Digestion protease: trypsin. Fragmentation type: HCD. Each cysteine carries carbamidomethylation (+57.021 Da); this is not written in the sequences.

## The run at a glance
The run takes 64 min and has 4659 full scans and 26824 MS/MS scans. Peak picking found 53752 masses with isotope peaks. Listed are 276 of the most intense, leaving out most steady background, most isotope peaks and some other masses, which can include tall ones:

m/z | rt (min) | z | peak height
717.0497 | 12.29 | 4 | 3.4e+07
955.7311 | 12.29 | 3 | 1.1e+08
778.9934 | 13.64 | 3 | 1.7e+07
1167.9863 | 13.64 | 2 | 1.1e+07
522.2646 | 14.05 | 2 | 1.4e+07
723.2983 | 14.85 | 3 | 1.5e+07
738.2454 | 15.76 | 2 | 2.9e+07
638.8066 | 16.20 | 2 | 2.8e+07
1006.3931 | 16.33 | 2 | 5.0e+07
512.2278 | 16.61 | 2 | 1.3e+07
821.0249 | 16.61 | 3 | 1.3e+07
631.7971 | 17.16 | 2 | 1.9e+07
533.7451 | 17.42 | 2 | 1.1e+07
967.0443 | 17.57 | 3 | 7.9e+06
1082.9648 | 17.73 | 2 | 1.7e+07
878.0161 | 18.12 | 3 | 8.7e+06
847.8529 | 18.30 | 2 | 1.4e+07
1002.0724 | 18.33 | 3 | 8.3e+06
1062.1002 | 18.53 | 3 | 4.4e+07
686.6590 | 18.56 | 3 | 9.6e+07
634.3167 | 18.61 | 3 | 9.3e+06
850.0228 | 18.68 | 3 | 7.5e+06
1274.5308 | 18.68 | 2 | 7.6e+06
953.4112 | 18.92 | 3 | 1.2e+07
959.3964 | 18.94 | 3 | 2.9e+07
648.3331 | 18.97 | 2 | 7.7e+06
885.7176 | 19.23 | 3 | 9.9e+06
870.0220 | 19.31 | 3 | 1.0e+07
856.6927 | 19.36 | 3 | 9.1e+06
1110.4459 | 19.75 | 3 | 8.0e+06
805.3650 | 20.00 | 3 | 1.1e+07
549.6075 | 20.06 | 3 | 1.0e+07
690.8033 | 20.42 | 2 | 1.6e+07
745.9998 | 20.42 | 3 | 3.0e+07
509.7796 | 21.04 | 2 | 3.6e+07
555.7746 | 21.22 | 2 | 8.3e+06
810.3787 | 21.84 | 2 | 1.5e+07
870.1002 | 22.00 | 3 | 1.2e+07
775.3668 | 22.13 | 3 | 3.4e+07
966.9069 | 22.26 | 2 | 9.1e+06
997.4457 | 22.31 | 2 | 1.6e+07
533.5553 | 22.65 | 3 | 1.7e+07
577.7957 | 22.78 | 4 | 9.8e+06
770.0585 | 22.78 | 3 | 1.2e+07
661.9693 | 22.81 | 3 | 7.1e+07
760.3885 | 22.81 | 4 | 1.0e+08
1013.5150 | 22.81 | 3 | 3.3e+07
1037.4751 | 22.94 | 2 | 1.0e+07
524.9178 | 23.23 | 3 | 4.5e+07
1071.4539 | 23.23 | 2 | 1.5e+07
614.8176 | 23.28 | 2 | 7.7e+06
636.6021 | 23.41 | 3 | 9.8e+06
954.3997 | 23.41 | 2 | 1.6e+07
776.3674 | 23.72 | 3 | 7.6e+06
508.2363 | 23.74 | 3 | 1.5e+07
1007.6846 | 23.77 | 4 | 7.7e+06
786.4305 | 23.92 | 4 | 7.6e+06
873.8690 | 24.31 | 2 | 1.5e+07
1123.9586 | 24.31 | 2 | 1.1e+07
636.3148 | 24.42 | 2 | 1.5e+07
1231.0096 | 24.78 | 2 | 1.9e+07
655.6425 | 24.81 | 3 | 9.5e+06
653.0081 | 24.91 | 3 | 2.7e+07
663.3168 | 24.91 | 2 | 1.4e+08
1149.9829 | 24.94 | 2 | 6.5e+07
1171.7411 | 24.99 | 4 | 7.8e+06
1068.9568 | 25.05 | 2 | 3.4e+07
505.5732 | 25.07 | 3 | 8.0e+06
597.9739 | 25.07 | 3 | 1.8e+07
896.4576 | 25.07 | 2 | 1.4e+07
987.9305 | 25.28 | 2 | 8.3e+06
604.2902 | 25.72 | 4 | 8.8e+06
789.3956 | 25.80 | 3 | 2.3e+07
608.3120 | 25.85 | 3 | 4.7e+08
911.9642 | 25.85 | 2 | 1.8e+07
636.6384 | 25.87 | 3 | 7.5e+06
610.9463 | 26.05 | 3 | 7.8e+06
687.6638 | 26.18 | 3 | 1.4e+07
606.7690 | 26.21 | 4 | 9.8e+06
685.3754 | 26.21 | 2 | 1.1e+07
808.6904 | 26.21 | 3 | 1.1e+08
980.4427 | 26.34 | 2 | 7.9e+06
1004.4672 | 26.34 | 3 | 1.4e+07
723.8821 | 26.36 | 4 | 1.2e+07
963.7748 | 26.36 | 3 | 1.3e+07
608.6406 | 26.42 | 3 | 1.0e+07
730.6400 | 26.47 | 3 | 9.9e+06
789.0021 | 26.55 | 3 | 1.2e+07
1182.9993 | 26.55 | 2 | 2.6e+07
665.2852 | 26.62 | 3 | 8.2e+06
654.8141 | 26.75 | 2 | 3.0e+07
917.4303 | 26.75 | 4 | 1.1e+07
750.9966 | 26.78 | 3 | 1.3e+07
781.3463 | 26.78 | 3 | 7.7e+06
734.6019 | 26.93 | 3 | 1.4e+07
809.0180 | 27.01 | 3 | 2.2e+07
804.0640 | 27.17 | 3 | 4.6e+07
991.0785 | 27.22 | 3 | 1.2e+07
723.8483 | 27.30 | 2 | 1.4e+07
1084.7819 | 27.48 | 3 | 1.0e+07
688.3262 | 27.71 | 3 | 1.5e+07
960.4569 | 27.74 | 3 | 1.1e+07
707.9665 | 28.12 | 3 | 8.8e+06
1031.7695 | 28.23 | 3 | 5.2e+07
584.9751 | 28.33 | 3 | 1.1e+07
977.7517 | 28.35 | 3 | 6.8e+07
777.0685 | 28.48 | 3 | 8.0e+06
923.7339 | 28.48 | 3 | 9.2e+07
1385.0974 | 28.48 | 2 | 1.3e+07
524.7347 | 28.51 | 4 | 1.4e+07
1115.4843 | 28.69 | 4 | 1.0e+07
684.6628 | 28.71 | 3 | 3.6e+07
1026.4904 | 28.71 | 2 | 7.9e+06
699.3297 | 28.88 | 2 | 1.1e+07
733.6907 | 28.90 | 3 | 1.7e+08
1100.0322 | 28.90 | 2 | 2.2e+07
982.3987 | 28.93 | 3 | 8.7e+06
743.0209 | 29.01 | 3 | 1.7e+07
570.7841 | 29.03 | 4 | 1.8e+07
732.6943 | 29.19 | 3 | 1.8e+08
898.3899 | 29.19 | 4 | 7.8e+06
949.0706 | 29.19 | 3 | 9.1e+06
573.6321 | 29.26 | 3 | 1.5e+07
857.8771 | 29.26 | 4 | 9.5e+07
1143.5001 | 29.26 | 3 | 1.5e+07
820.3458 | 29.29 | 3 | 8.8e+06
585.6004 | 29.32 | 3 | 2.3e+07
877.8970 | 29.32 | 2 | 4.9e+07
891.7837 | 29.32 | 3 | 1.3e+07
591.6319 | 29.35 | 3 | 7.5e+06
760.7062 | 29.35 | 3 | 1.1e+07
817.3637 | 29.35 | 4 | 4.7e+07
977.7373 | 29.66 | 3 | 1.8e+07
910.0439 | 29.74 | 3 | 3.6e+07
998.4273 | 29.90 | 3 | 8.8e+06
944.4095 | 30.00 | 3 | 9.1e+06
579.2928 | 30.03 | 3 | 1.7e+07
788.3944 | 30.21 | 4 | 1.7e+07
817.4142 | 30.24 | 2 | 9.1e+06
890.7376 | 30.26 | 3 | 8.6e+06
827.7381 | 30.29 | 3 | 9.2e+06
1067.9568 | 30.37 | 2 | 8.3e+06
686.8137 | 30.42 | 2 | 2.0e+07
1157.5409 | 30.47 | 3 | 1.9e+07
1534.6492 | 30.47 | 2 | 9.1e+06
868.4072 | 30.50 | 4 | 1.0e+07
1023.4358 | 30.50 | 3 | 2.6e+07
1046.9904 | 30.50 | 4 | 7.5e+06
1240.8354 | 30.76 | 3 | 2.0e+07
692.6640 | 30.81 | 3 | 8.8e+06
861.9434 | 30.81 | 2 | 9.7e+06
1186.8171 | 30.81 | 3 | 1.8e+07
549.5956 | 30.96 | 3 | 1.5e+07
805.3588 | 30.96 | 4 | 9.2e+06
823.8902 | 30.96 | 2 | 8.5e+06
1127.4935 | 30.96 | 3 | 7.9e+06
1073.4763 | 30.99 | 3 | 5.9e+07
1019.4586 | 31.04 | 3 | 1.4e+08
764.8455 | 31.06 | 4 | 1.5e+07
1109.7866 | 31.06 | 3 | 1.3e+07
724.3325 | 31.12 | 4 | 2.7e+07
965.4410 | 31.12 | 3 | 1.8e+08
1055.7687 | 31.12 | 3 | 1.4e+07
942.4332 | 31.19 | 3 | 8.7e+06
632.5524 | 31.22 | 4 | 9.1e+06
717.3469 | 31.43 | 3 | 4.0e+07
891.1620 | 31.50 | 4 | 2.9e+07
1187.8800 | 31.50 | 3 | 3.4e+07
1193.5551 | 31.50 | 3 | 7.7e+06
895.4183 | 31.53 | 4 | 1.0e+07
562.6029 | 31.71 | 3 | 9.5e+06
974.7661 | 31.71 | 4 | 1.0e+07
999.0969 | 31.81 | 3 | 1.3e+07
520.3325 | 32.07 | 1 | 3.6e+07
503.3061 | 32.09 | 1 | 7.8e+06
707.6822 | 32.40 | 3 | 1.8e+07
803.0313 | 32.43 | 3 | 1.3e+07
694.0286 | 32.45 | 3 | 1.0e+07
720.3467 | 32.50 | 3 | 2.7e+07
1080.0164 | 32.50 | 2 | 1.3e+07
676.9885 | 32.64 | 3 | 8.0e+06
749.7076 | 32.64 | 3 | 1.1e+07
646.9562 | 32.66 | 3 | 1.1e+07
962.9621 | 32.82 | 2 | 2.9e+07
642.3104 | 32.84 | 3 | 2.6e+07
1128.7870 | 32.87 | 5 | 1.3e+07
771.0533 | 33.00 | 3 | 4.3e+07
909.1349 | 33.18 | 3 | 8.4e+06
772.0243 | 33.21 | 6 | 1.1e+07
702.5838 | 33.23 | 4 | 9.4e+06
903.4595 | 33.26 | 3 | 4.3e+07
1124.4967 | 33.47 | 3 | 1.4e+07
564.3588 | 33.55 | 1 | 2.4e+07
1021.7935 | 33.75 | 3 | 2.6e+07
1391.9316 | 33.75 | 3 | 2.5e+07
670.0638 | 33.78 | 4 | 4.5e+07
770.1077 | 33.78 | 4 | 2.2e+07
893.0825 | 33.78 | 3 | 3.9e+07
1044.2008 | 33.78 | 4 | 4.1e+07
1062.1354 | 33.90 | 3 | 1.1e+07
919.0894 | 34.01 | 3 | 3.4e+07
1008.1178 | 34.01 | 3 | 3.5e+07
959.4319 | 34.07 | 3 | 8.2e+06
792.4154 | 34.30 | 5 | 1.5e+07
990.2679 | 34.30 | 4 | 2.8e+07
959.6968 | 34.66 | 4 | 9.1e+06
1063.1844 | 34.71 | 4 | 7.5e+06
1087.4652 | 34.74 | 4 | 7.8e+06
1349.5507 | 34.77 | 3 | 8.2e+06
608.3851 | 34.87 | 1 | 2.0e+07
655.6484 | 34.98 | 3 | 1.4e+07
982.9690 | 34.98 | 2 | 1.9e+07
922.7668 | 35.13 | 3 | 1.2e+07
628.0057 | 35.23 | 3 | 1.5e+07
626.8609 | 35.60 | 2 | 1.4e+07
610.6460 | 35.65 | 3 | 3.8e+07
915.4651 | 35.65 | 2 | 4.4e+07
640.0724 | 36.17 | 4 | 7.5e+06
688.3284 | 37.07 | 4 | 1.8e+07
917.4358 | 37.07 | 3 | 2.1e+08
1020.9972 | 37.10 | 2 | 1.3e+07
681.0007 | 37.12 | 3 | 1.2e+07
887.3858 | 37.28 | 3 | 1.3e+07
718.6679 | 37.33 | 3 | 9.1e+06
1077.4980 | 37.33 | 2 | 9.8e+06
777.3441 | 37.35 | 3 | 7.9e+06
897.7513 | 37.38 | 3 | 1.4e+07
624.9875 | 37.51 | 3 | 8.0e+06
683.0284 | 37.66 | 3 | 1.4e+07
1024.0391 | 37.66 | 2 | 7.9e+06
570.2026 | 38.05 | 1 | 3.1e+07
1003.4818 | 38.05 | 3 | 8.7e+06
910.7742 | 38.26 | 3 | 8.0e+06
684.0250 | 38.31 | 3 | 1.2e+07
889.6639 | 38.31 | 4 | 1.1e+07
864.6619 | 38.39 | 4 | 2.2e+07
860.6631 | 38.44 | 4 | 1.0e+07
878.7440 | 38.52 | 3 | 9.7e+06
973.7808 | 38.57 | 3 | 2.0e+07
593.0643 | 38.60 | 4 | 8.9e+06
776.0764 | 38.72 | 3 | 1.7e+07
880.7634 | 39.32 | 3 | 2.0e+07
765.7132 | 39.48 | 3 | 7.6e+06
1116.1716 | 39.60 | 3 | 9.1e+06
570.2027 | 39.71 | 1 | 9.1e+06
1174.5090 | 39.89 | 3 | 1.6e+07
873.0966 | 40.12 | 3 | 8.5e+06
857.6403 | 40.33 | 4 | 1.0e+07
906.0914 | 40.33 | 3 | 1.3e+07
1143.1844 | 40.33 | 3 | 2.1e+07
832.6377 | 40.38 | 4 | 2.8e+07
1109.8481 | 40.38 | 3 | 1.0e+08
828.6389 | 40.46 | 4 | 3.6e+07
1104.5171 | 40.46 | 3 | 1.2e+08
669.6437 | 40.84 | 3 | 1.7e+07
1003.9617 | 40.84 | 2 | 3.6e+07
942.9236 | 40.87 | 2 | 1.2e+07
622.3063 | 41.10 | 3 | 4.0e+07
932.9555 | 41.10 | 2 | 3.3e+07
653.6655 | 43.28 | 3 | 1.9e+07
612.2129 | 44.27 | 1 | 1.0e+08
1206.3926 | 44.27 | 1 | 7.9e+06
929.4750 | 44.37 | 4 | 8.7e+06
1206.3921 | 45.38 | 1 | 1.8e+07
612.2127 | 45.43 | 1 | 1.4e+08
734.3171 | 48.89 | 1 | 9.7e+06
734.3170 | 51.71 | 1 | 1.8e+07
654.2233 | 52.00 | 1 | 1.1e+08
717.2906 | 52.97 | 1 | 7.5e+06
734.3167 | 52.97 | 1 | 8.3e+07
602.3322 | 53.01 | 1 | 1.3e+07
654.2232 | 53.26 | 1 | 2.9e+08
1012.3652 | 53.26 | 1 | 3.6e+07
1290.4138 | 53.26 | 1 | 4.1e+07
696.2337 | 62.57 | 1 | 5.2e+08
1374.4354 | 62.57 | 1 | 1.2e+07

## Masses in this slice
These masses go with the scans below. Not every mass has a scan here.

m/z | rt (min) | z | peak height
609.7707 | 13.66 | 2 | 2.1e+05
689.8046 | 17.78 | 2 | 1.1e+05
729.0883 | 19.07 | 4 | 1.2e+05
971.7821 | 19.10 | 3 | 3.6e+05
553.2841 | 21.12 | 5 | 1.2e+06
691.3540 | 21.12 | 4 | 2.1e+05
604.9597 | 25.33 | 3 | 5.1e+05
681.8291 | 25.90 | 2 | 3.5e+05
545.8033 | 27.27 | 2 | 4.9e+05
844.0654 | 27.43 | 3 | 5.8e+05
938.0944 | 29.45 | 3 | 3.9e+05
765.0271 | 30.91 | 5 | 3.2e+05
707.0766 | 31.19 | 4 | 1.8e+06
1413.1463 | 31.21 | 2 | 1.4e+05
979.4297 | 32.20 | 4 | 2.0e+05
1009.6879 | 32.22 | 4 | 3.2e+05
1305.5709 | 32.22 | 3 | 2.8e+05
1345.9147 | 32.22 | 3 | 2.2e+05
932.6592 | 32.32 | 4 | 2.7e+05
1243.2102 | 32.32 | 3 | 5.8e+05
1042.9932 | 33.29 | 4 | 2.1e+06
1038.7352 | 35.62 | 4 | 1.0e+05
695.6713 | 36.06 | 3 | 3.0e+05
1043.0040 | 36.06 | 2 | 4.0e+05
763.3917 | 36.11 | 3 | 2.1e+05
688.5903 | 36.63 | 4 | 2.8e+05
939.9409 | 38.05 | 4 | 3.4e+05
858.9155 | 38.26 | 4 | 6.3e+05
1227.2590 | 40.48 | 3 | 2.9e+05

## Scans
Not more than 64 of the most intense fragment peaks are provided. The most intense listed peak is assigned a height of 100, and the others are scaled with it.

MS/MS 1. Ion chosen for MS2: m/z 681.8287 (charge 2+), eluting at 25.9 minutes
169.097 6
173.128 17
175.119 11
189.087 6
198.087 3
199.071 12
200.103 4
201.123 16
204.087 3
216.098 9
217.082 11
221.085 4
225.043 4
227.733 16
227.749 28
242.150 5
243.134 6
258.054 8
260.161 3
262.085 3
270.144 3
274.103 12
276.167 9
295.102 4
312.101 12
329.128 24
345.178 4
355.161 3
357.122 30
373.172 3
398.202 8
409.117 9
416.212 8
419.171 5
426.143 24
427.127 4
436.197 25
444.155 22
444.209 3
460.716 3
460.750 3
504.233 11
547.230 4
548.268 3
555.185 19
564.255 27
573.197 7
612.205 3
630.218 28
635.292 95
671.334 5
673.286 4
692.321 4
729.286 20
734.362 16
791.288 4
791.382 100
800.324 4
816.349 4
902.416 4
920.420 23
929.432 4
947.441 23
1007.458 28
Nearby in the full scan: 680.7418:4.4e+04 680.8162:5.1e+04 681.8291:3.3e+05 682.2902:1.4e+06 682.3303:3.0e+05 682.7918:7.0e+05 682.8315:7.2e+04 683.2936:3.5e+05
Candidates, best first: {"SLSQPSAGSSGGSQL": 0.99}
Peak annotations: a(2) 173.128 | internal SAG-18 198.087 | b(2) 201.123 | internal SAG 216.098 | y(2)-18 242.150 | y(2)-17 243.134 | y(2) 260.161 | b(3)-18 270.144 | b(4)-18 398.202 | b(4) 416.212 | y(5)-17 444.209 | y(6) 548.268 | y(7) 635.292 | b(7) 671.334 | y(8) 692.321 | b(10) 902.416 | y(11)-18 929.432 | y(11) 947.441

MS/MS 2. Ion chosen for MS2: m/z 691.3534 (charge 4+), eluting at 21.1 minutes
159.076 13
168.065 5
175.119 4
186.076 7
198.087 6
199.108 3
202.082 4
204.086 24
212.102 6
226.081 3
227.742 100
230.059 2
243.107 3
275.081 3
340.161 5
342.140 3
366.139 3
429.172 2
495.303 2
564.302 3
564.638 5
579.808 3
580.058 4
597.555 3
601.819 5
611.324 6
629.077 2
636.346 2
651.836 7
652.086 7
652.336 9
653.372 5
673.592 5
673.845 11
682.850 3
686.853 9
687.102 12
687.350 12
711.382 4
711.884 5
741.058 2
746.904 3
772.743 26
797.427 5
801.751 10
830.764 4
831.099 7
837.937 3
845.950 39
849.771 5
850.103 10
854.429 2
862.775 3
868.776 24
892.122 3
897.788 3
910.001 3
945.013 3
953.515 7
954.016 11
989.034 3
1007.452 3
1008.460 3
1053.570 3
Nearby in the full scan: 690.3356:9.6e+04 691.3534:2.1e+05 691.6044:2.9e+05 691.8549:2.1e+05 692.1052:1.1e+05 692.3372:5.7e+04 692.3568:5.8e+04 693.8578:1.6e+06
Candidates, best first: {"ASGGSSPNQASKPTASLSSHTRPPVQGR": 0.99}
Peak annotations: b(2) 159.076 | y(1) 175.119 | b(3)-18 198.087 | internal PT 199.108 | internal SGG 202.082 | internal PN 212.102 | internal NQ 243.107 | internal PNQ 340.161 | b(5)-18 342.140 | b(6)-18 429.172 | y(16)^3 564.302 | y(16)^3 13C 564.638 | y(11)^2 611.324 | y(6)-17 636.346 | y(26)^4 651.836 | y(26)^4 13C 652.086 | y(26)^4 13C2 652.336 | y(6) 653.372 | y(27)^4 673.592 | y(27)^4 13C 673.845 | precursor-18^4 686.853 | precursor-17^4 687.102 | precursor-17^4 13C 687.350 | y(13)^2 711.382 | y(13)^2 13C 711.884 | y(14)^2 746.904 | y(22)^3 772.743 | y(15)^2 797.427 | y(24)^3 830.764 | y(24)^3 13C 831.099 | y(16)^2 845.950 | y(25)^3 849.771 | y(25)^3 13C 850.103 | y(26)^3 868.776 | y(27)^3 897.788 | y(17)^2 910.001 | y(18)^2 953.515 | y(18)^2 13C 954.016 | y(19)^2 989.034

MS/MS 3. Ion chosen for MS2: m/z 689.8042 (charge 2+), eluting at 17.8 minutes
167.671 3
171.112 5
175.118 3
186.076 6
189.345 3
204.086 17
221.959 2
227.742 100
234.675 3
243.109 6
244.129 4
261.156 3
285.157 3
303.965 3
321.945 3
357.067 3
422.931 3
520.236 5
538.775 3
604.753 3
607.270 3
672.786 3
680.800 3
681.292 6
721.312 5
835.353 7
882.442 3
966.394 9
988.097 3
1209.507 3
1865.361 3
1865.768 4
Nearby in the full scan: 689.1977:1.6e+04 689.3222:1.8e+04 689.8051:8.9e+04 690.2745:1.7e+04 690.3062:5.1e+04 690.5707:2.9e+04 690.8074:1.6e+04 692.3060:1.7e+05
Candidates, best first: {"GLNQMNNSN[+0.9840]GSNK": 0.90}
Peak annotations: b(2) 171.112 | y(2)-17 244.129 | y(2) 261.156 | b(3) 285.157 | y(5) 520.236 | y(11)^2 604.753 | y(6) 607.270 | precursor-18^2 680.800 | precursor-17^2 681.292 | y(7) 721.312 | y(8) 835.353 | y(9) 966.394

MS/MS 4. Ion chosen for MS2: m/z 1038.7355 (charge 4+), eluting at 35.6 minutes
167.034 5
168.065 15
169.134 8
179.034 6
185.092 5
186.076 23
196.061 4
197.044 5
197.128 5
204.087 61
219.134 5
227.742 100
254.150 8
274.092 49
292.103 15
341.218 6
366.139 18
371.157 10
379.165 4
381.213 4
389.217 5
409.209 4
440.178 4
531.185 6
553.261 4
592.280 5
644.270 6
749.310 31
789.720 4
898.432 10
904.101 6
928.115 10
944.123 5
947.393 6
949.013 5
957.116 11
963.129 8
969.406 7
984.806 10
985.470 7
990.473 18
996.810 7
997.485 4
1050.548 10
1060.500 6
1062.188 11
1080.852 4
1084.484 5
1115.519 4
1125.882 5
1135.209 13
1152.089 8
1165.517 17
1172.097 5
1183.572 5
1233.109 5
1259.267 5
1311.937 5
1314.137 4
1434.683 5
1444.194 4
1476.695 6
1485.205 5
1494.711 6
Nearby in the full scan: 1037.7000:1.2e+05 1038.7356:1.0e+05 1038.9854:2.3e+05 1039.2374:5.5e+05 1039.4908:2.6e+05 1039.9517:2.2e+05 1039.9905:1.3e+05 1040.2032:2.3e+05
Candidates, best first: {"[-17.0265]-QPSIASQHHDVTNVSTPTHVVFSSSTASTPVGYPSGECIS": 0.90}
Peak annotations: y(2) 219.134 | y(3) 379.165 | a(4) 381.213 | b(4) 409.209 | b(11)^2 592.280 | y(7) 749.310 | y(9) 969.406 | b(20)^2 1060.500 | b(32)^3 1080.852 | b(10) 1084.484 | b(33)^3 1135.209 | y(11) 1165.517 | b(11) 1183.572 | b(38)^3 1311.937 | b(25)^2 1314.137 | y(28)^2 1434.683 | y(29)-17^2 1476.695 | y(29)^2 1485.205

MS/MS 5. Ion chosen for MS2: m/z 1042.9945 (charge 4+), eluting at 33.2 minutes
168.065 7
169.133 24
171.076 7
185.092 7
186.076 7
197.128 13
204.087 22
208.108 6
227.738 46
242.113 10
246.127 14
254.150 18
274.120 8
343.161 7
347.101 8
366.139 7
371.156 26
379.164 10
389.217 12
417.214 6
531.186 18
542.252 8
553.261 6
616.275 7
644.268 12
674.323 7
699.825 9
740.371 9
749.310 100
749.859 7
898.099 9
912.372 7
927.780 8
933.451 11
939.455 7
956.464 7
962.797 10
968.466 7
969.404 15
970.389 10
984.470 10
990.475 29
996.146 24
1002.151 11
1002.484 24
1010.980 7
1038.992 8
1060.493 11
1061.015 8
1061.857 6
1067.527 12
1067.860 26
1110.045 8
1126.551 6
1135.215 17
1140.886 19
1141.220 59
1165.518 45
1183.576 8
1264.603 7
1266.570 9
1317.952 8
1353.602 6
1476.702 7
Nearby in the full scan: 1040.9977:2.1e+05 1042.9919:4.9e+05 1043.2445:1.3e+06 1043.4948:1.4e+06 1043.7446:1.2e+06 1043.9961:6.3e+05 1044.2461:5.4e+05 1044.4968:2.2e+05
Relative to scan 4, the neutral mass is about 17.04 Da heavier. The peaks in common include scan 4's y(3), y(7), y(9) and y(11). Moved by the same mass, divided by the ion's charge: scan 4's b(33)^3 to 1140.886.
Candidates, best first: {"QPSIASQHHDVTNVSTPTHVVFSSSTASTPVGYPSGECIS": 0.60}
Peak annotations: b(2)-18 208.108 | internal PSG 242.113 | internal PVG 254.150 | internal GEC 347.101 | internal PSGE 371.156 | y(3) 379.164 | internal PVGY 417.214 | internal PSGEC 531.186 | b(10)-18^2 542.252 | internal PSGECI 644.268 | b(13)-17^2 699.825 | y(7) 749.310 | y(8) 912.372 | b(27)^3 939.455 | b(28)^3 968.466 | y(9) 969.404 | b(29)^3 1002.151 | b(29)^3 13C 1002.484 | b(19)-17^2 1010.980 | b(20)-17^2 1060.493 | b(31)^3 1067.527 | b(31)^3 13C 1067.860 | b(21)-17^2 1110.045 | b(33)^3 1140.886 | b(33)^3 13C 1141.220 | y(11) 1165.518 | b(22)-17^2 1183.576 | y(12) 1266.570 | y(13) 1353.602 | y(29)-17^2 1476.702

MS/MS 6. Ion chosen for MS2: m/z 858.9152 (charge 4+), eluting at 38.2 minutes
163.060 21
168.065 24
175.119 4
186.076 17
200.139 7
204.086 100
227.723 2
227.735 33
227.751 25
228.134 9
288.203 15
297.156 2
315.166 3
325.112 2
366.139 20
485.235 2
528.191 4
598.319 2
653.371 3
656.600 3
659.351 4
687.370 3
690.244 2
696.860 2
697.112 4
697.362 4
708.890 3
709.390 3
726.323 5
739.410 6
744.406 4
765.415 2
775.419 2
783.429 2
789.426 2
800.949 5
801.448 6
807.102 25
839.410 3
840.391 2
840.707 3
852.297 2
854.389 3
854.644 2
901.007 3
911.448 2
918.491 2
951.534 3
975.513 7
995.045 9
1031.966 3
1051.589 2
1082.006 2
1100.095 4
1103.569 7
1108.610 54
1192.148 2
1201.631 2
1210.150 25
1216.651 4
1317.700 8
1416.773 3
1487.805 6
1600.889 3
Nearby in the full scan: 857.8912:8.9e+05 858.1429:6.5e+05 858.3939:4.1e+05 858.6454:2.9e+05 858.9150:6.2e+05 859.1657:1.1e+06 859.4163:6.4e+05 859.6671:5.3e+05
Candidates, best first: {"N[+1216.4229]LSTSIIAVTIQGGAHHLDLR": 0.90}
Peak annotations: ox HexNAc-2H2O 168.065 | y(1) 175.119 | ox HexNAc-H2O 186.076 | a(2) 200.139 | ox HexNAc 204.086 | b(2) 228.134 | y(2) 288.203 | b(3)-18 297.156 | b(3) 315.166 | ox HexHexNAc 366.139 | b(5)-18 485.235 | ox Hex2HexNAc 528.191 | b(6)-18 598.319 | y(5) 653.371 | y(12)^2 659.351 | Y3^4 696.860 | Y3^4 13C 697.112 | Y3^4 13C2 697.362 | y(13)^2 708.890 | y(13)^2 13C 709.390 | Y0^3 739.410 | y(14)^2 744.406 | b(8)-17 783.429 | y(15)^2 800.949 | y(15)^2 13C 801.448 | Y1^3 807.102 | y(17)^2 901.007 | y(8) 918.491 | y(18)^2 951.534 | y(9) 975.513 | y(19)^2 995.045 | y(20)^2 1051.589 | y(10) 1103.569 | Y0^2 1108.610 | Y1^2 1210.150 | y(11) 1216.651 | y(12) 1317.700 | y(13) 1416.773 | y(14) 1487.805 | y(15) 1600.889

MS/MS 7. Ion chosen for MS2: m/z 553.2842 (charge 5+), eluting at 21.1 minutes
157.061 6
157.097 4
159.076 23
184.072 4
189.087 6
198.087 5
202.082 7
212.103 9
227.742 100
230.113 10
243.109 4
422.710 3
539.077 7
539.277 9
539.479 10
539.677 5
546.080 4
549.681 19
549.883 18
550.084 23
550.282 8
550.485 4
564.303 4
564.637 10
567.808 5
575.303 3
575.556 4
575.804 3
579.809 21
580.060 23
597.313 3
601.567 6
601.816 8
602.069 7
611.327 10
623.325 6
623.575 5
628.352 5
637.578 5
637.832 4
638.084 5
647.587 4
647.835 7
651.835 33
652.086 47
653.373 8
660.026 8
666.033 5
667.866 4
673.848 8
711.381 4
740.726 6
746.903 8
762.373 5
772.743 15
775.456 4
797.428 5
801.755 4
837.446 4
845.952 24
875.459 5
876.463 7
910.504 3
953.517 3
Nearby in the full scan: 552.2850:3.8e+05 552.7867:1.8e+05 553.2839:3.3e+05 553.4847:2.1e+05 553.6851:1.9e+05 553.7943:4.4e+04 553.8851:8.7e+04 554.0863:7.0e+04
The same neutral mass as scan 2, in a different charge state and at about the same time. The peaks in common include that scan's y(11)^2, y(13)^2, y(14)^2, y(15)^2, y(16)^2, y(16)^3, y(18)^2 and y(22)^3.
Candidates, best first: {"ASGGSSPNQASKPTASLSSHTRPPVQGR": 0.90}
Peak annotations: b(2) 159.076 | internal SGG-18 184.072 | b(3)-18 198.087 | internal SGG 202.082 | y(27)^5 539.077 | y(27)^5 13C 539.277 | y(27)^5 13C2 539.479 | y(27)^5 13C3 539.677 | precursor-18^5 549.681 | precursor-17^5 549.883 | precursor-17^5 13C 550.084 | precursor-17^5 13C2 550.282 | precursor-17^5 13C3 550.485 | y(16)^3 564.303 | y(10)^2 567.808 | y(11)^2 611.327 | y(6) 653.373 | y(12)^2 667.866 | y(13)^2 711.381 | y(14)^2 746.903 | b(17)-18^2 762.373 | y(22)^3 772.743 | y(15)^2 797.428 | y(23)^3 801.755 | y(16)-17^2 837.446 | y(16)^2 845.952 | y(18)^2 953.517

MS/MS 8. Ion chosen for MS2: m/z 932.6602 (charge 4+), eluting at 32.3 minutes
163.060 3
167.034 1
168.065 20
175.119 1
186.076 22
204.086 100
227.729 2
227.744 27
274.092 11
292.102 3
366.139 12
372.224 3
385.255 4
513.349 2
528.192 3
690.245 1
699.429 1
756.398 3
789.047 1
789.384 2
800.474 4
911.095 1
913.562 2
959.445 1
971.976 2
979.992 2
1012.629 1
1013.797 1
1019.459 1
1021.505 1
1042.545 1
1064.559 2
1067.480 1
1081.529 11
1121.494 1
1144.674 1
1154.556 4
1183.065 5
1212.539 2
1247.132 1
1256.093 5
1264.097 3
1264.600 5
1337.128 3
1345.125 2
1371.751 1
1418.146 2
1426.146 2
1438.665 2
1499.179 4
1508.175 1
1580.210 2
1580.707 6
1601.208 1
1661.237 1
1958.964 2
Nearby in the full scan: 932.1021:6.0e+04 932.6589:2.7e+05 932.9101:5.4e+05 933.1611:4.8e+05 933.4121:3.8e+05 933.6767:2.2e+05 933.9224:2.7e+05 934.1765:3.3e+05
Candidates, best first: {"GEGNETNNMVITWKPLR with an N-glycan of about 1769 Da, composition not settled": 0.90}
Peak annotations: ox HexNAc-2H2O 168.065 | y(1) 175.119 | ox HexNAc-H2O 186.076 | ox HexNAc 204.086 | ox HexHexNAc 366.139 | y(3) 385.255 | y(4) 513.349 | ox Hex2HexNAc 528.192 | y(5) 699.429 | Y2^3 789.047 | Y2^3 13C 789.384 | y(6) 800.474 | y(7) 913.562 | Y0^2 979.992 | y(8) 1012.629 | Y1^2 1081.529 | Y1+Fuc^2 1154.556 | Y2^2 1183.065 | Y2+Fuc^2 1256.093 | Y3^2 1264.097 | Y3^2 13C 1264.600 | Y4^2 1345.125 | y(11) 1371.751 | Y5^2 1426.146 | Y0 1958.964

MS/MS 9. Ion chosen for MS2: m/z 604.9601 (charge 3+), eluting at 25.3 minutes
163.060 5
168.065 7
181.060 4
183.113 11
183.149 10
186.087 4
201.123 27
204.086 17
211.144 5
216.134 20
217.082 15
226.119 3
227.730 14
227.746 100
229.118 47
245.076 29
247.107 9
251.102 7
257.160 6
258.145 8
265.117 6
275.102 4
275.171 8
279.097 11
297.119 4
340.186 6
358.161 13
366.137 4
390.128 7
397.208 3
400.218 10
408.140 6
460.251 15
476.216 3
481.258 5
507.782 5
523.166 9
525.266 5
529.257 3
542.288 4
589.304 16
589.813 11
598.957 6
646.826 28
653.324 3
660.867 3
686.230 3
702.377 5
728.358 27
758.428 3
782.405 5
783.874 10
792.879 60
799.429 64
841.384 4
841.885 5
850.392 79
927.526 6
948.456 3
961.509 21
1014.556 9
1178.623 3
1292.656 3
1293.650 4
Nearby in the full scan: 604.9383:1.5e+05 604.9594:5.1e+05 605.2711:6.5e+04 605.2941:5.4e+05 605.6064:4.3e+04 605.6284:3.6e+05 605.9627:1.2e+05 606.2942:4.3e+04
Candidates, best first: {"IDEYDYSKPIEGQQK": 0.99}
Peak annotations: internal PI-28 183.149 | internal GQ 186.087 | a(2) 201.123 | internal PI 211.144 | internal SK 216.134 | internal DE-28 217.082 | b(2) 229.118 | internal DE 245.076 | internal YS 251.102 | y(2)-18 257.160 | y(2)-17 258.145 | y(2) 275.171 | internal YD 279.097 | internal PIE 340.186 | b(3) 358.161 | internal DEY-18 390.128 | internal PIEG 397.208 | y(7)^2 400.218 | internal DEY 408.140 | y(4) 460.251 | y(9)^2 507.782 | internal DEYD 523.166 | internal PIEGQ 525.266 | precursor-18^3 598.957 | y(11)^2 646.826 | internal PIEGQQ 653.324 | y(6) 702.377 | y(12)^2 728.358 | y(7)-17 782.405 | y(13)-18^2 783.874 | y(13)^2 792.879 | y(7) 799.429 | y(14)-18^2 841.384 | y(14)-17^2 841.885 | y(14)^2 850.392 | y(8) 927.526 | y(9) 1014.556 | y(11) 1292.656 | y(11) 13C 1293.650

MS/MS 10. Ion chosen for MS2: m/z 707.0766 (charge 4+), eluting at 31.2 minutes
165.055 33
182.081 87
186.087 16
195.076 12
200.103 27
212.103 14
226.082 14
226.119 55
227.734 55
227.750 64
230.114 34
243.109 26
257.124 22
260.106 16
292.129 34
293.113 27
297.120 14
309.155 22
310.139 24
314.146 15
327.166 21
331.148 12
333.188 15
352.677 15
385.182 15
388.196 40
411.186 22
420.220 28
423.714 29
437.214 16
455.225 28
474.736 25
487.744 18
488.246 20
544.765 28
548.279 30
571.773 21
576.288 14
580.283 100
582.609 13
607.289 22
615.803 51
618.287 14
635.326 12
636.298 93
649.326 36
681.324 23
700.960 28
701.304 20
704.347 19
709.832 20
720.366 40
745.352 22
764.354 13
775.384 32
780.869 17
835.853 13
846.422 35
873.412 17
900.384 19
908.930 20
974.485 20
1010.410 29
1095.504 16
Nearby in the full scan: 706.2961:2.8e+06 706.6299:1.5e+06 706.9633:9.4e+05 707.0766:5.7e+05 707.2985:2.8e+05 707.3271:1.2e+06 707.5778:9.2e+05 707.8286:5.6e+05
Candidates, best first: {"NPHVQQAAQNAAMGAAQGAMNQPQTQY": 0.98}
Peak annotations: y(1) 182.081 | internal NA 186.087 | b(2)-17 195.076 | internal QA 200.103 | b(2) 212.103 | internal QP 226.119 | internal QT 230.114 | internal QN 243.109 | internal QQ 257.124 | internal AMG 260.106 | y(2)-18 292.129 | y(2)-17 293.113 | internal PQT-18 309.155 | y(2) 310.139 | internal AQN 314.146 | internal PQT 327.166 | b(3)-18 331.148 | b(6)^2 352.677 | internal AAQN 385.182 | b(7)^2 388.196 | y(3) 411.186 | b(8)^2 423.714 | internal QPQT 455.225 | b(9)^2 487.744 | b(9)^2 13C 488.246 | b(10)^2 544.765 | b(11)-17^2 571.773 | b(5) 576.288 | b(11)^2 580.283 | b(12)-17^2 607.289 | b(12)^2 615.803 | y(5)-18 618.287 | y(5) 636.298 | b(13)^2 681.324 | b(6) 704.347 | b(14)^2 709.832 | b(15)^2 745.352 | y(6) 764.354 | b(7) 775.384 | b(16)^2 780.869 | b(8) 846.422 | b(18)^2 873.412 | b(19)^2 908.930 | b(9) 974.485 | b(22)^2 1095.504

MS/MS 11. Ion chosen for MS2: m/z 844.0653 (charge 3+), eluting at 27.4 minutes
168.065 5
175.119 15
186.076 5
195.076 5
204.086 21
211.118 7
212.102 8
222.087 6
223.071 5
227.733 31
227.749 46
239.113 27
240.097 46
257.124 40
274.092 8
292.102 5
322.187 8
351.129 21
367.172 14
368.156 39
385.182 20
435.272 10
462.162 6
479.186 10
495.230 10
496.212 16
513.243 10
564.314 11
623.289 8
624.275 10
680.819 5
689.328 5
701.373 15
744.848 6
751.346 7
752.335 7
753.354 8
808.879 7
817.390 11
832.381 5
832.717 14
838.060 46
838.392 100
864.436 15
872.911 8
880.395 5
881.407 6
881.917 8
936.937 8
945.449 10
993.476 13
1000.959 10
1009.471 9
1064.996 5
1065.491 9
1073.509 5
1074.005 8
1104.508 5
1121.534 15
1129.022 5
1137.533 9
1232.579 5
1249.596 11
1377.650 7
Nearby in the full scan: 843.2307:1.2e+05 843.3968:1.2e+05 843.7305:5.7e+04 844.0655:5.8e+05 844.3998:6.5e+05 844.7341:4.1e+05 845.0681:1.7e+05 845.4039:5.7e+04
Candidates, best first: {"QQQQQQQQQQQQEYHELFR": 0.99}
Peak annotations: y(1) 175.119 | b(2)-18 239.113 | b(2)-17 240.097 | b(2) 257.124 | y(2) 322.187 | b(3)-18 367.172 | b(3)-17 368.156 | b(3) 385.182 | y(3) 435.272 | b(4)-18 495.230 | b(4)-17 496.212 | b(4) 513.243 | y(4) 564.314 | b(5)-18 623.289 | b(5)-17 624.275 | y(10)-17^2 680.819 | y(10)^2 689.328 | y(5) 701.373 | y(11)-17^2 744.848 | b(6)-18 751.346 | b(6)-17 752.335 | y(11)^2 753.354 | y(12)-17^2 808.879 | y(12)^2 817.390 | precursor-18^3 838.060 | precursor-17^3 838.392 | y(6) 864.436 | y(13)-17^2 872.911 | b(7)-17 880.395 | y(14)-17^2 936.937 | y(14)^2 945.449 | y(7) 993.476 | y(15)-17^2 1000.959 | y(15)^2 1009.471 | y(16)-17^2 1064.996 | y(16)-17^2 13C 1065.491 | y(16)^2 1073.509 | y(16)^2 13C 1074.005 | y(8)-17 1104.508 | y(8) 1121.534 | y(17)-17^2 1129.022 | y(17)^2 1137.533 | y(9)-17 1232.579 | y(9) 1249.596 | y(10) 1377.650

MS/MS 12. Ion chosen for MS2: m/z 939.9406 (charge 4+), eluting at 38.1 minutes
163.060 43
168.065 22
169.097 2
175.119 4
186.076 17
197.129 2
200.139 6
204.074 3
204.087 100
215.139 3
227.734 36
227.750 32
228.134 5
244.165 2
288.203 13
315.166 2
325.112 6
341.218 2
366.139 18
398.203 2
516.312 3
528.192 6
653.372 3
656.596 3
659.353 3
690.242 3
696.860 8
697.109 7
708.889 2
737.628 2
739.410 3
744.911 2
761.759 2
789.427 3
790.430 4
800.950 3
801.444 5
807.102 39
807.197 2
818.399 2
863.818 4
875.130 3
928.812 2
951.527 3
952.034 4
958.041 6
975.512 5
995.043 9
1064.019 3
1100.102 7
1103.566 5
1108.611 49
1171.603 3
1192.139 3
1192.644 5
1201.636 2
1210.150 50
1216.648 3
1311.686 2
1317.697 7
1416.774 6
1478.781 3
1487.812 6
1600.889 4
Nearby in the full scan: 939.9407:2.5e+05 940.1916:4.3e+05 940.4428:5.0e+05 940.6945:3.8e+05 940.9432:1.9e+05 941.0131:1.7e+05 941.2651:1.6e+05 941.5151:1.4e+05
Candidates, best first: {"N[+1540.5285]LSTSIIAVTIQGGAHHLDLR": 0.90}
Peak annotations: ox HexNAc-2H2O 168.065 | y(1) 175.119 | ox HexNAc-H2O 186.076 | internal TI-18 197.129 | a(2) 200.139 | ox HexNAc 204.087 | internal TI 215.139 | b(2) 228.134 | y(2) 288.203 | b(3) 315.166 | ox HexHexNAc 366.139 | b(4)-18 398.203 | y(4) 516.312 | ox Hex2HexNAc 528.192 | y(5) 653.372 | y(12)^2 659.353 | Y3^4 696.860 | Y3^4 13C 697.109 | y(13)^2 708.889 | Y0^3 739.410 | y(6) 790.430 | y(15)^2 800.950 | Y1^3 807.102 | Y3^3 928.812 | y(18)^2 951.527 | y(18)^2 13C 952.034 | y(9) 975.512 | y(19)^2 995.043 | y(10) 1103.566 | Y0^2 1108.611 | Y1^2 1210.150 | y(11) 1216.648 | Y2^2 1311.686 | y(12) 1317.697 | y(13) 1416.774 | y(14) 1487.812 | y(15) 1600.889

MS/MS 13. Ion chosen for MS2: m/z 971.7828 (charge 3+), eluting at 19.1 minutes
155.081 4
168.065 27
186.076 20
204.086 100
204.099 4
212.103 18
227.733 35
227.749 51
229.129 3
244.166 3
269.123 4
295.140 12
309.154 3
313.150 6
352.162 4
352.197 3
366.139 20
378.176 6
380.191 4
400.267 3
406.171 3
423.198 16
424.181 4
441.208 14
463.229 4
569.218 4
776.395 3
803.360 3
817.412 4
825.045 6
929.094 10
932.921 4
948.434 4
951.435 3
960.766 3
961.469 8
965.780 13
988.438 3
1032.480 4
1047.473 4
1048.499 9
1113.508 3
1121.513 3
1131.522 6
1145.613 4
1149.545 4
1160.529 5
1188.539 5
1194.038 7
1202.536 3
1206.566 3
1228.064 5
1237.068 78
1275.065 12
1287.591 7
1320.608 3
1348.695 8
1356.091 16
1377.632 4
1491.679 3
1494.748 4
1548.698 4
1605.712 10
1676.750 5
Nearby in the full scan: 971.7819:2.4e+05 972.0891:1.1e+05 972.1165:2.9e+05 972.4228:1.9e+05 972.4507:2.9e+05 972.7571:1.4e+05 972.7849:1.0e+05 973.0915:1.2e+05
Candidates, best first: {"AGPNTPGGPATQSTAGGGGGGGGTSGSGSSGERPK": 0.99}
Peak annotations: internal PGG 212.103 | y(2) 244.166 | internal GPN 269.123 | internal PNT-18 295.140 | internal PGGP 309.154 | internal PNT 313.150 | internal PGGPA 380.191 | y(3) 400.267 | b(5)-18 423.198 | b(5)-17 424.181 | b(5) 441.208 | y(20)^2 803.360 | y(8) 817.412 | y(33)^3 929.094 | y(23)^2 932.921 | y(10) 961.469 | precursor-18^3 965.780 | y(24)-17^2 988.438 | b(12)-17 1032.480 | y(25)^2 1047.473 | y(11) 1048.499 | y(27)^2 1131.522 | y(12) 1149.545 | y(29)^2 1188.539 | y(13) 1206.566 | y(30)-18^2 1228.064 | y(30)^2 1237.068 | y(31)^2 1287.591 | y(15) 1320.608 | y(16) 1377.632 | y(18) 1491.679 | y(19) 1548.698 | y(20) 1605.712 | y(21) 1676.750

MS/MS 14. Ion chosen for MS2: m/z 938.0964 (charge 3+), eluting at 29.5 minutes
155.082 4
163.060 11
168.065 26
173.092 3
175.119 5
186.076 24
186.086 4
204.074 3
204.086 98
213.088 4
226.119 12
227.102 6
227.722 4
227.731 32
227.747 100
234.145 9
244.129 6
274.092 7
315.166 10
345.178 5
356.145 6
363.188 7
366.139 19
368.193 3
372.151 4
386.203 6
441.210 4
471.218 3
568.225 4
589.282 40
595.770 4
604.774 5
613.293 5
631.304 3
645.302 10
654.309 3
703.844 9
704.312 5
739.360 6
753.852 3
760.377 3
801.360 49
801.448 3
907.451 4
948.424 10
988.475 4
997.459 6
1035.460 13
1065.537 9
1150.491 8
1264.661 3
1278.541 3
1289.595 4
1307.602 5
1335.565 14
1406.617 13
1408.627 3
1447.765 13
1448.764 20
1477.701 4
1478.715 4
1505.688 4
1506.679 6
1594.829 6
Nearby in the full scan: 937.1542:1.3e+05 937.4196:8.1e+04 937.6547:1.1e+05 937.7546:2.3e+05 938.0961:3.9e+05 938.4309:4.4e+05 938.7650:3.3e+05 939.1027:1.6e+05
Candidates, best first: {"ATAAASGTTSSSNTVVAGQDSFPDPEESK": 0.99}
Peak annotations: b(2)-18 155.082 | b(2) 173.092 | b(3)-18 226.119 | y(2) 234.145 | b(3) 244.129 | b(4) 315.166 | y(3)-18 345.178 | internal PEE 356.145 | y(3) 363.188 | b(5)-18 368.193 | internal AGQD 372.151 | b(5) 386.203 | internal PDPEE 568.225 | y(5) 589.282 | b(8)-18 613.293 | b(8) 631.304 | y(6) 704.312 | y(7) 801.360 | y(8) 948.424 | y(19)^2 997.459 | y(9) 1035.460 | y(10) 1150.491 | y(11) 1278.541 | b(15)-18 1289.595 | b(15) 1307.602 | y(12) 1335.565 | y(13) 1406.617 | b(17) 1477.701 | b(17) 13C 1478.715 | y(14) 1505.688 | y(14) 13C 1506.679

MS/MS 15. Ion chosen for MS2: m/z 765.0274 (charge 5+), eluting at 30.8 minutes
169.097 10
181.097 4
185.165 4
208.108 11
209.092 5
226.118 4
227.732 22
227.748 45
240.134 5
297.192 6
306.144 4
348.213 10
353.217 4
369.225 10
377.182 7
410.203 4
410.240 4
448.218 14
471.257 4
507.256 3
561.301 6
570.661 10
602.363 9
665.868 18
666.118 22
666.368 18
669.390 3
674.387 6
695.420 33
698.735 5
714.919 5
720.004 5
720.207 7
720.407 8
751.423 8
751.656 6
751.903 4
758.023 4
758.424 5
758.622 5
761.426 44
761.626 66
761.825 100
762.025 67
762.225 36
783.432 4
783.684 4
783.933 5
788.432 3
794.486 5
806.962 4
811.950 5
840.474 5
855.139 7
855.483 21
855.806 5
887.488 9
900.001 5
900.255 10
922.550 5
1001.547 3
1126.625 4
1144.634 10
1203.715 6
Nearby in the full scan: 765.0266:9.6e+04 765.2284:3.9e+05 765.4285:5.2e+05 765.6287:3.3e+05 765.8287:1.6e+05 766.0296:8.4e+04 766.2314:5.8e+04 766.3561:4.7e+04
Candidates, best first: {"QPPAALIKPASSPPSQSASPAKPPSPGAPALQVPTKPPR": 0.90}
Peak annotations: internal PA 169.097 | b(2)-18 208.108 | b(2)-17 209.092 | b(2) 226.118 | internal PAA 240.134 | internal KPA 297.192 | b(3)-17 306.144 | y(6)^2 348.213 | internal PAAL 353.217 | y(3) 369.225 | b(4)-17 377.182 | internal PPSQ 410.203 | internal KPPS 410.240 | b(5)-17 448.218 | internal PPSPGA 507.256 | b(6)-17 561.301 | y(17)^3 570.661 | y(11)^2 602.363 | y(20)^3 669.390 | b(7)-17 674.387 | y(6) 695.420 | y(14)^2 714.919 | y(37)^5 720.004 | y(37)^5 13C 720.207 | y(37)^5 13C2 720.407 | precursor-18^5 761.426 | precursor-17^5 761.626 | precursor-17^5 13C 761.825 | precursor-17^5 13C2 762.025 | precursor-17^5 13C3 762.225 | y(7) 794.486 | y(16)^2 806.962 | y(26)^3 855.139 | y(17)^2 855.483 | y(27)^3 887.488 | y(8) 922.550 | y(31)^3 1001.547 | b(12)-17 1144.634 | y(11) 1203.715

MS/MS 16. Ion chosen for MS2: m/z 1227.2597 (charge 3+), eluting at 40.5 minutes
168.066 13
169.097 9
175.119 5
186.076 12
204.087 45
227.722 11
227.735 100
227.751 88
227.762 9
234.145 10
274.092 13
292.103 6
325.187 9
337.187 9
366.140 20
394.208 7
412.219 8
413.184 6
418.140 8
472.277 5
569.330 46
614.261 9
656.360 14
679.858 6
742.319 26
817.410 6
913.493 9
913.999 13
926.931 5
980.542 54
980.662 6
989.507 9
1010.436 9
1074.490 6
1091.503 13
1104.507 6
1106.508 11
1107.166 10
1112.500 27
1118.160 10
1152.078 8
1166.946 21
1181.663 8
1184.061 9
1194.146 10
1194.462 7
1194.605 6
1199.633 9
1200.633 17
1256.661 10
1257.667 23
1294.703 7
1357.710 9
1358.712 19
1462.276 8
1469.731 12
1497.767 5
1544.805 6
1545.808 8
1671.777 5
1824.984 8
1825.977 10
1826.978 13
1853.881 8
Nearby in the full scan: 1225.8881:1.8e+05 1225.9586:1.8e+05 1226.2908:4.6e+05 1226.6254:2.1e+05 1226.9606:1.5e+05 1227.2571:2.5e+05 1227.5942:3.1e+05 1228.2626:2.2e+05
Candidates, best first: {"QCEPVQPGNPWESGSLSSAAVTSESLPGGLSPPVEK picked at isotope +1": 0.90}
Peak annotations: internal PVQ 325.187 | internal PGGLS 412.219 | internal PWE 413.184 | b(3) 418.140 | y(4) 472.277 | y(5) 569.330 | b(5) 614.261 | y(6) 656.360 | b(6) 742.319 | y(10) 980.542 | b(9) 1010.436

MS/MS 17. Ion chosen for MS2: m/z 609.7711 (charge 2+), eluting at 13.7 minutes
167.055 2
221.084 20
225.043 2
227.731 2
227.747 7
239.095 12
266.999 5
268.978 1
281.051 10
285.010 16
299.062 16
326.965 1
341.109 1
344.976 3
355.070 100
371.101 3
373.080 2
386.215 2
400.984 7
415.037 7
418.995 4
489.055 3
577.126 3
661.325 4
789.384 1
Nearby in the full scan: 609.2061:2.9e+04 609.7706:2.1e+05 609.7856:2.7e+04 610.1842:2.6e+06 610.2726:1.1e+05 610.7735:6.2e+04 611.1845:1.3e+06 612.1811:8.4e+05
Candidates, best first: {"EDNAQSSTPNR": 0.90}
Peak annotations: b(3)-18 341.109 | y(3) 386.215 | y(6) 661.325 | y(7) 789.384

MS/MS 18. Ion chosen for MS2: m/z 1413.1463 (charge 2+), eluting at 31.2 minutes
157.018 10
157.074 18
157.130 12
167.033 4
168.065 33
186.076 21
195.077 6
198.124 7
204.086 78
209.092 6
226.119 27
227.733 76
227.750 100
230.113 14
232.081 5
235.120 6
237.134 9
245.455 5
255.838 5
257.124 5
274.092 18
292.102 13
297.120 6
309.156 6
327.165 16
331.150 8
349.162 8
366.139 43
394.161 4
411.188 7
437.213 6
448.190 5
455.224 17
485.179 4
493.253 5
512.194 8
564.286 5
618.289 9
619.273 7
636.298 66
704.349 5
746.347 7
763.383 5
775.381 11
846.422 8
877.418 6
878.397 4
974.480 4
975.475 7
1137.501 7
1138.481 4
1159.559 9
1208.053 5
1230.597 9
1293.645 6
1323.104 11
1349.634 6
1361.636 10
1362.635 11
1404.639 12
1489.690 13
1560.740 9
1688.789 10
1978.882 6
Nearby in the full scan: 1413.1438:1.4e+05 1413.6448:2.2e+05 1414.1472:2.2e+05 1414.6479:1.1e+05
The same neutral mass as scan 10, in a different charge state and at about the same time. The peaks in common include scan 10's b(6), b(7), b(8), b(9), y(3) and y(5).
Candidates, best first: {"NPHVQQAAQNAAMGAAQGAMNQPQTQY": 0.99}
Peak annotations: b(2)-17 195.077 | internal NAA 257.124 | internal PQT-18 309.156 | internal PQT 327.165 | b(3)-18 331.150 | b(3) 349.162 | y(3)-17 394.161 | y(3) 411.188 | internal QPQT 455.224 | internal HVQQ 493.253 | y(5)-18 618.289 | y(5)-17 619.273 | y(5) 636.298 | b(6) 704.349 | y(6)-18 746.347 | b(7) 775.381 | b(8) 846.422 | y(7) 878.397 | b(9) 974.480 | y(10) 1137.501 | b(11) 1159.559 | b(24)^2 1208.053 | b(12) 1230.597 | b(13) 1361.636 | b(13) 13C 1362.635 | precursor-17^2 1404.639 | b(15) 1489.690 | b(16) 1560.740 | b(17) 1688.789

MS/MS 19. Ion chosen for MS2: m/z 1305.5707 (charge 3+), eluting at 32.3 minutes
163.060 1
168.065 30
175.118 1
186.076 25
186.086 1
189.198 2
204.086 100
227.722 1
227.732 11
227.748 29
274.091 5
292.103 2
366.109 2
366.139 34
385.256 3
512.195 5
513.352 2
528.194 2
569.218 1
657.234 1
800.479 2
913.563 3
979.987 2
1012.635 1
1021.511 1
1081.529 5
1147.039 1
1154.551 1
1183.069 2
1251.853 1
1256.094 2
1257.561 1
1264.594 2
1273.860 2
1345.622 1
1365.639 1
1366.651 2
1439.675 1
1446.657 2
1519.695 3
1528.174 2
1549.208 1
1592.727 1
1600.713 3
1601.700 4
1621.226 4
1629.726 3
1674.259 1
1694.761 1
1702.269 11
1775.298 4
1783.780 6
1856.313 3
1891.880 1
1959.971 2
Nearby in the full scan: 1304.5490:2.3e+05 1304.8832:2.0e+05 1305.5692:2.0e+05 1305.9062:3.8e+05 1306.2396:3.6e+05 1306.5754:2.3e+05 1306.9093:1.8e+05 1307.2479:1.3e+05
Candidates, best first: {"GEGNETNNMVITWKPLR carrying about 1956 Da of N-glycan of unsettled composition": 0.90}
Peak annotations: ox HexNAc-2H2O 168.065 | y(1) 175.118 | ox HexNAc-H2O 186.076 | ox HexNAc 204.086 | ox HexHexNAc 366.139 | y(3) 385.256 | ox HexHexNAcFuc 512.195 | y(4) 513.352 | ox Hex2HexNAc 528.194 | y(6) 800.479 | y(7) 913.563 | Y0^2 979.987 | y(8) 1012.635 | Y1^2 1081.529 | Y1+Fuc^2 1154.551 | Y2^2 1183.069 | Y2+Fuc^2 1256.094

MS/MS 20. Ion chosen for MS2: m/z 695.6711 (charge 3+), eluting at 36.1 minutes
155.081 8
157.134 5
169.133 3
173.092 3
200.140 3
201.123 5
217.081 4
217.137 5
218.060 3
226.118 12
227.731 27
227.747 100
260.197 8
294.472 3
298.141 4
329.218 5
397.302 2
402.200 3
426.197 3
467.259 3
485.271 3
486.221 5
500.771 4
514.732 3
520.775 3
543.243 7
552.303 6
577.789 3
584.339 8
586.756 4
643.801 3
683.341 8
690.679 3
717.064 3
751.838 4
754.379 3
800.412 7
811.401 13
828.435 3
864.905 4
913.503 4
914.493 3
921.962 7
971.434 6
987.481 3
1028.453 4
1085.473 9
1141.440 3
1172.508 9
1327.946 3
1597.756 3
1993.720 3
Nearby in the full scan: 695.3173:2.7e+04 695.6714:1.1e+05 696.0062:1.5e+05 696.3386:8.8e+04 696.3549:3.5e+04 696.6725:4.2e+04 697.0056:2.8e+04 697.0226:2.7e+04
Candidates, best first: {"ATAIQVTDISGGCGAMYEIK": 0.99}
Peak annotations: b(2)-18 155.081 | b(2) 173.092 | b(3)-18 226.118 | y(2) 260.197 | b(5)-18 467.259 | b(5) 485.271 | y(8)^2 486.221 | y(9)^2 514.732 | y(10)^2 543.243 | y(4) 552.303 | b(6) 584.339 | y(11)^2 586.756 | y(5) 683.341 | y(6) 754.379 | b(8) 800.412 | y(7) 811.401 | y(16)^2 864.905 | b(9) 913.503 | y(8) 971.434 | y(9) 1028.453 | y(10) 1085.473 | y(11) 1172.508

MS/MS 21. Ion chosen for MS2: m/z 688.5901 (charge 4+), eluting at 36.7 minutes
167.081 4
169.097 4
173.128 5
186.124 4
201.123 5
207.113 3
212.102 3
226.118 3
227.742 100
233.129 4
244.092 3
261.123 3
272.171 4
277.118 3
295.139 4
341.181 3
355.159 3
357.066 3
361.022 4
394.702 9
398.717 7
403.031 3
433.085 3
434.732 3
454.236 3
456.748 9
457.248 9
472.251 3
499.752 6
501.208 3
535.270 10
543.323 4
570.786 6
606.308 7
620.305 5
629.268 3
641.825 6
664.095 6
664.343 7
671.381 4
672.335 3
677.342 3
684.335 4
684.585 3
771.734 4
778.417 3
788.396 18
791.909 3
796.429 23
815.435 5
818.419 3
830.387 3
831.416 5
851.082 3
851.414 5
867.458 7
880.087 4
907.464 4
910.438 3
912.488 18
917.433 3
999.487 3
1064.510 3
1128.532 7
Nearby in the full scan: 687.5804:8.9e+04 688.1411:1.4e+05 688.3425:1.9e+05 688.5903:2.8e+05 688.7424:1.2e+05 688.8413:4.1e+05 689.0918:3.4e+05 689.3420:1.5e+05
Candidates, best first: {"LSASPQELGKPYLES[+79.9663]FQPNLHSTK": 0.45, "LSAS[+79.9663]PQELGKPYLESFQPNLHSTK": 0.35}
The doubt is over which residue is modified.
Peak annotations for the leading candidate: a(2) 173.128 | b(2) 201.123 | b(4)-18 341.181 | y(7)^2 398.717 | y(4)-18 454.236 | y(4) 472.251 | y(10)-98^2 570.786 | precursor-98^4 664.095 | precursor-98^4 13C 664.343 | precursor-17^4 684.335 | precursor-17^4 13C 684.585 | y(7)-18 778.417 | b(15)-98^2 791.909 | y(7) 796.429 | y(22)^3 851.082 | y(22)^3 13C 851.414 | y(23)^3 880.087 | y(8)-17 907.464

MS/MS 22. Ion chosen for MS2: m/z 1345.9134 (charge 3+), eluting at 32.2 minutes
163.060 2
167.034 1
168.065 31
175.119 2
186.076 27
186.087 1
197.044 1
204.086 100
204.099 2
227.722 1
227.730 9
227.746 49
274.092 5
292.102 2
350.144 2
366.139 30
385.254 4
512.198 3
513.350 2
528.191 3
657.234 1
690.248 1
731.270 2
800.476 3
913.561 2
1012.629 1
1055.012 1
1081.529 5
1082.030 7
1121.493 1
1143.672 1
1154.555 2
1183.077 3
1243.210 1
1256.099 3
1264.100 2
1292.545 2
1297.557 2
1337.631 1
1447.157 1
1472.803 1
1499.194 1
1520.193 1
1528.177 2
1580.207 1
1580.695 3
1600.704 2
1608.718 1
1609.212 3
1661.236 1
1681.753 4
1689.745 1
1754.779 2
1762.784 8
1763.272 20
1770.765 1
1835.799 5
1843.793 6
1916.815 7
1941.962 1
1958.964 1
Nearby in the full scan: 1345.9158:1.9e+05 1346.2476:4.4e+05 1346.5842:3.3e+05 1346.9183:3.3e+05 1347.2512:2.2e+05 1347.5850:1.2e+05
Candidates, best first: {"GEGNETNNMVITWKPLR carrying about 2077 Da of N-glycan of unsettled composition": 0.90}
Peak annotations: ox HexNAc-2H2O 168.065 | y(1) 175.119 | ox HexNAc-H2O 186.076 | ox HexNAc 204.086 | ox HexHexNAc 366.139 | y(3) 385.254 | ox HexHexNAcFuc 512.198 | y(4) 513.350 | ox Hex2HexNAc 528.191 | y(6) 800.476 | y(7) 913.561 | y(8) 1012.629 | Y1^2 1081.529 | Y1^2 13C 1082.030 | y(9) 1143.672 | Y1+Fuc^2 1154.555 | Y2^2 1183.077 | Y2+Fuc^2 1256.099 | Y3^2 1264.100 | y(12) 1472.803 | Y0 1958.964

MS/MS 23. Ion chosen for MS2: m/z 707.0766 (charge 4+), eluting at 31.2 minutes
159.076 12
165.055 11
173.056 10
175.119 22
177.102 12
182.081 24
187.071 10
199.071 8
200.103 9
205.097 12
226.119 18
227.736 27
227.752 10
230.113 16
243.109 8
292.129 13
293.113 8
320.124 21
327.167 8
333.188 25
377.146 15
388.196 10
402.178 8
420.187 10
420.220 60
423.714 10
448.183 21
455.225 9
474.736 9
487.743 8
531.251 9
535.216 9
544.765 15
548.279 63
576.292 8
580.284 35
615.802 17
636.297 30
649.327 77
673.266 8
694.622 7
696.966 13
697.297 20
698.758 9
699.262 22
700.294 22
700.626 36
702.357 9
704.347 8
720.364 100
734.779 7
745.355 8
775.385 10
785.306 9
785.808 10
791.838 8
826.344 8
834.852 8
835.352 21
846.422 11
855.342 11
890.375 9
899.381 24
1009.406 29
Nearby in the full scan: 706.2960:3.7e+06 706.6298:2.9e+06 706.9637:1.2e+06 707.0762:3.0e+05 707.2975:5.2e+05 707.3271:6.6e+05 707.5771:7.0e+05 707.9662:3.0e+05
The same precursor as scan 10 and at about the same time. The peaks in common include scan 10's b(8)^2, b(9)^2, b(10)^2, b(11)^2, b(12)^2, b(15)^2, y(1) and y(5).
Candidates, best first: {"NPHVQQAAQNAAMGAAQGAMNQPQTQY": 0.90}
Peak annotations: y(1) 182.081 | y(2)-18 292.129 | y(2)-17 293.113 | b(7)^2 388.196 | b(8)^2 423.714 | b(9)^2 487.743 | b(10)^2 544.765 | b(5) 576.292 | b(11)^2 580.284 | b(12)^2 615.802 | y(5) 636.297 | b(6) 704.347 | b(15)^2 745.355 | b(7) 775.385 | b(8) 846.422

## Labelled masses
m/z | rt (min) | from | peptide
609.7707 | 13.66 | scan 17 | EDNAQSSTPNR
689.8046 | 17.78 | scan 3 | GLNQMNNSN[+0.9840]GSNK
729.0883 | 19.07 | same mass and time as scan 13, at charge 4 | AGPNTPGGPATQSTAGGGGGGGGTSGSGSSGERPK
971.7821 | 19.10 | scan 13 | AGPNTPGGPATQSTAGGGGGGGGTSGSGSSGERPK
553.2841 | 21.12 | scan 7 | ASGGSSPNQASKPTASLSSHTRPPVQGR
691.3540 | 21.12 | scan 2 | ASGGSSPNQASKPTASLSSHTRPPVQGR
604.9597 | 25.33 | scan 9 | IDEYDYSKPIEGQQK
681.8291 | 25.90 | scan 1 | SLSQPSAGSSGGSQL
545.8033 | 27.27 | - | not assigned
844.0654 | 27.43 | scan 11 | QQQQQQQQQQQQEYHELFR
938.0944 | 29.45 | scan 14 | ATAAASGTTSSSNTVVAGQDSFPDPEESK
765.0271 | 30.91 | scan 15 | QPPAALIKPASSPPSQSASPAKPPSPGAPALQVPTKPPR
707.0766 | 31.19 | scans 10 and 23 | NPHVQQAAQNAAMGAAQGAMNQPQTQY
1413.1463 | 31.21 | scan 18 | NPHVQQAAQNAAMGAAQGAMNQPQTQY
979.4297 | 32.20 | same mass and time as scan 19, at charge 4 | GEGNETNNMVITWKPLR, glycosylated (about 1956 Da of glycan, composition uncertain)
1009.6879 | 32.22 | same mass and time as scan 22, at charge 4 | GEGNETNNMVITWKPLR with an N-glycan of about 2077 Da, composition not settled
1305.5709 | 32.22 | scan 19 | GEGNETNNMVITWKPLR plus an N-glycan near 1956 Da; its composition is open
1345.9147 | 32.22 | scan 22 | GEGNETNNMVITWKPLR, glycosylated (about 2077 Da of glycan, composition uncertain)
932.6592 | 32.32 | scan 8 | GEGNETNNMVITWKPLR, glycosylated (about 1769 Da of glycan, composition uncertain)
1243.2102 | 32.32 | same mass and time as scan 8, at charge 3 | GEGNETNNMVITWKPLR with an N-glycan of about 1769 Da, composition not settled
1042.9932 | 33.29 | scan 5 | QPSIASQHHDVTNVSTPTHVVFSSSTASTPVGYPSGECIS (uncertain)
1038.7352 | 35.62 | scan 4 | [-17.0265]-QPSIASQHHDVTNVSTPTHVVFSSSTASTPVGYPSGECIS
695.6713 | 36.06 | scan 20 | ATAIQVTDISGGCGAMYEIK
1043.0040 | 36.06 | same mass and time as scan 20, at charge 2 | ATAIQVTDISGGCGAMYEIK
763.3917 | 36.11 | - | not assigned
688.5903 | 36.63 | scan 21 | LSASPQELGKPYLES[+79.9663]FQPNLHSTK (only a guess)
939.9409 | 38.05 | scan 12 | N[+1540.5285]LSTSIIAVTIQGGAHHLDLR
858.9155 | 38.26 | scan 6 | N[+1216.4229]LSTSIIAVTIQGGAHHLDLR
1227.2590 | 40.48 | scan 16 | QCEPVQPGNPWESGSLSSAAVTSESLPGGLSPPVEK picked at isotope +1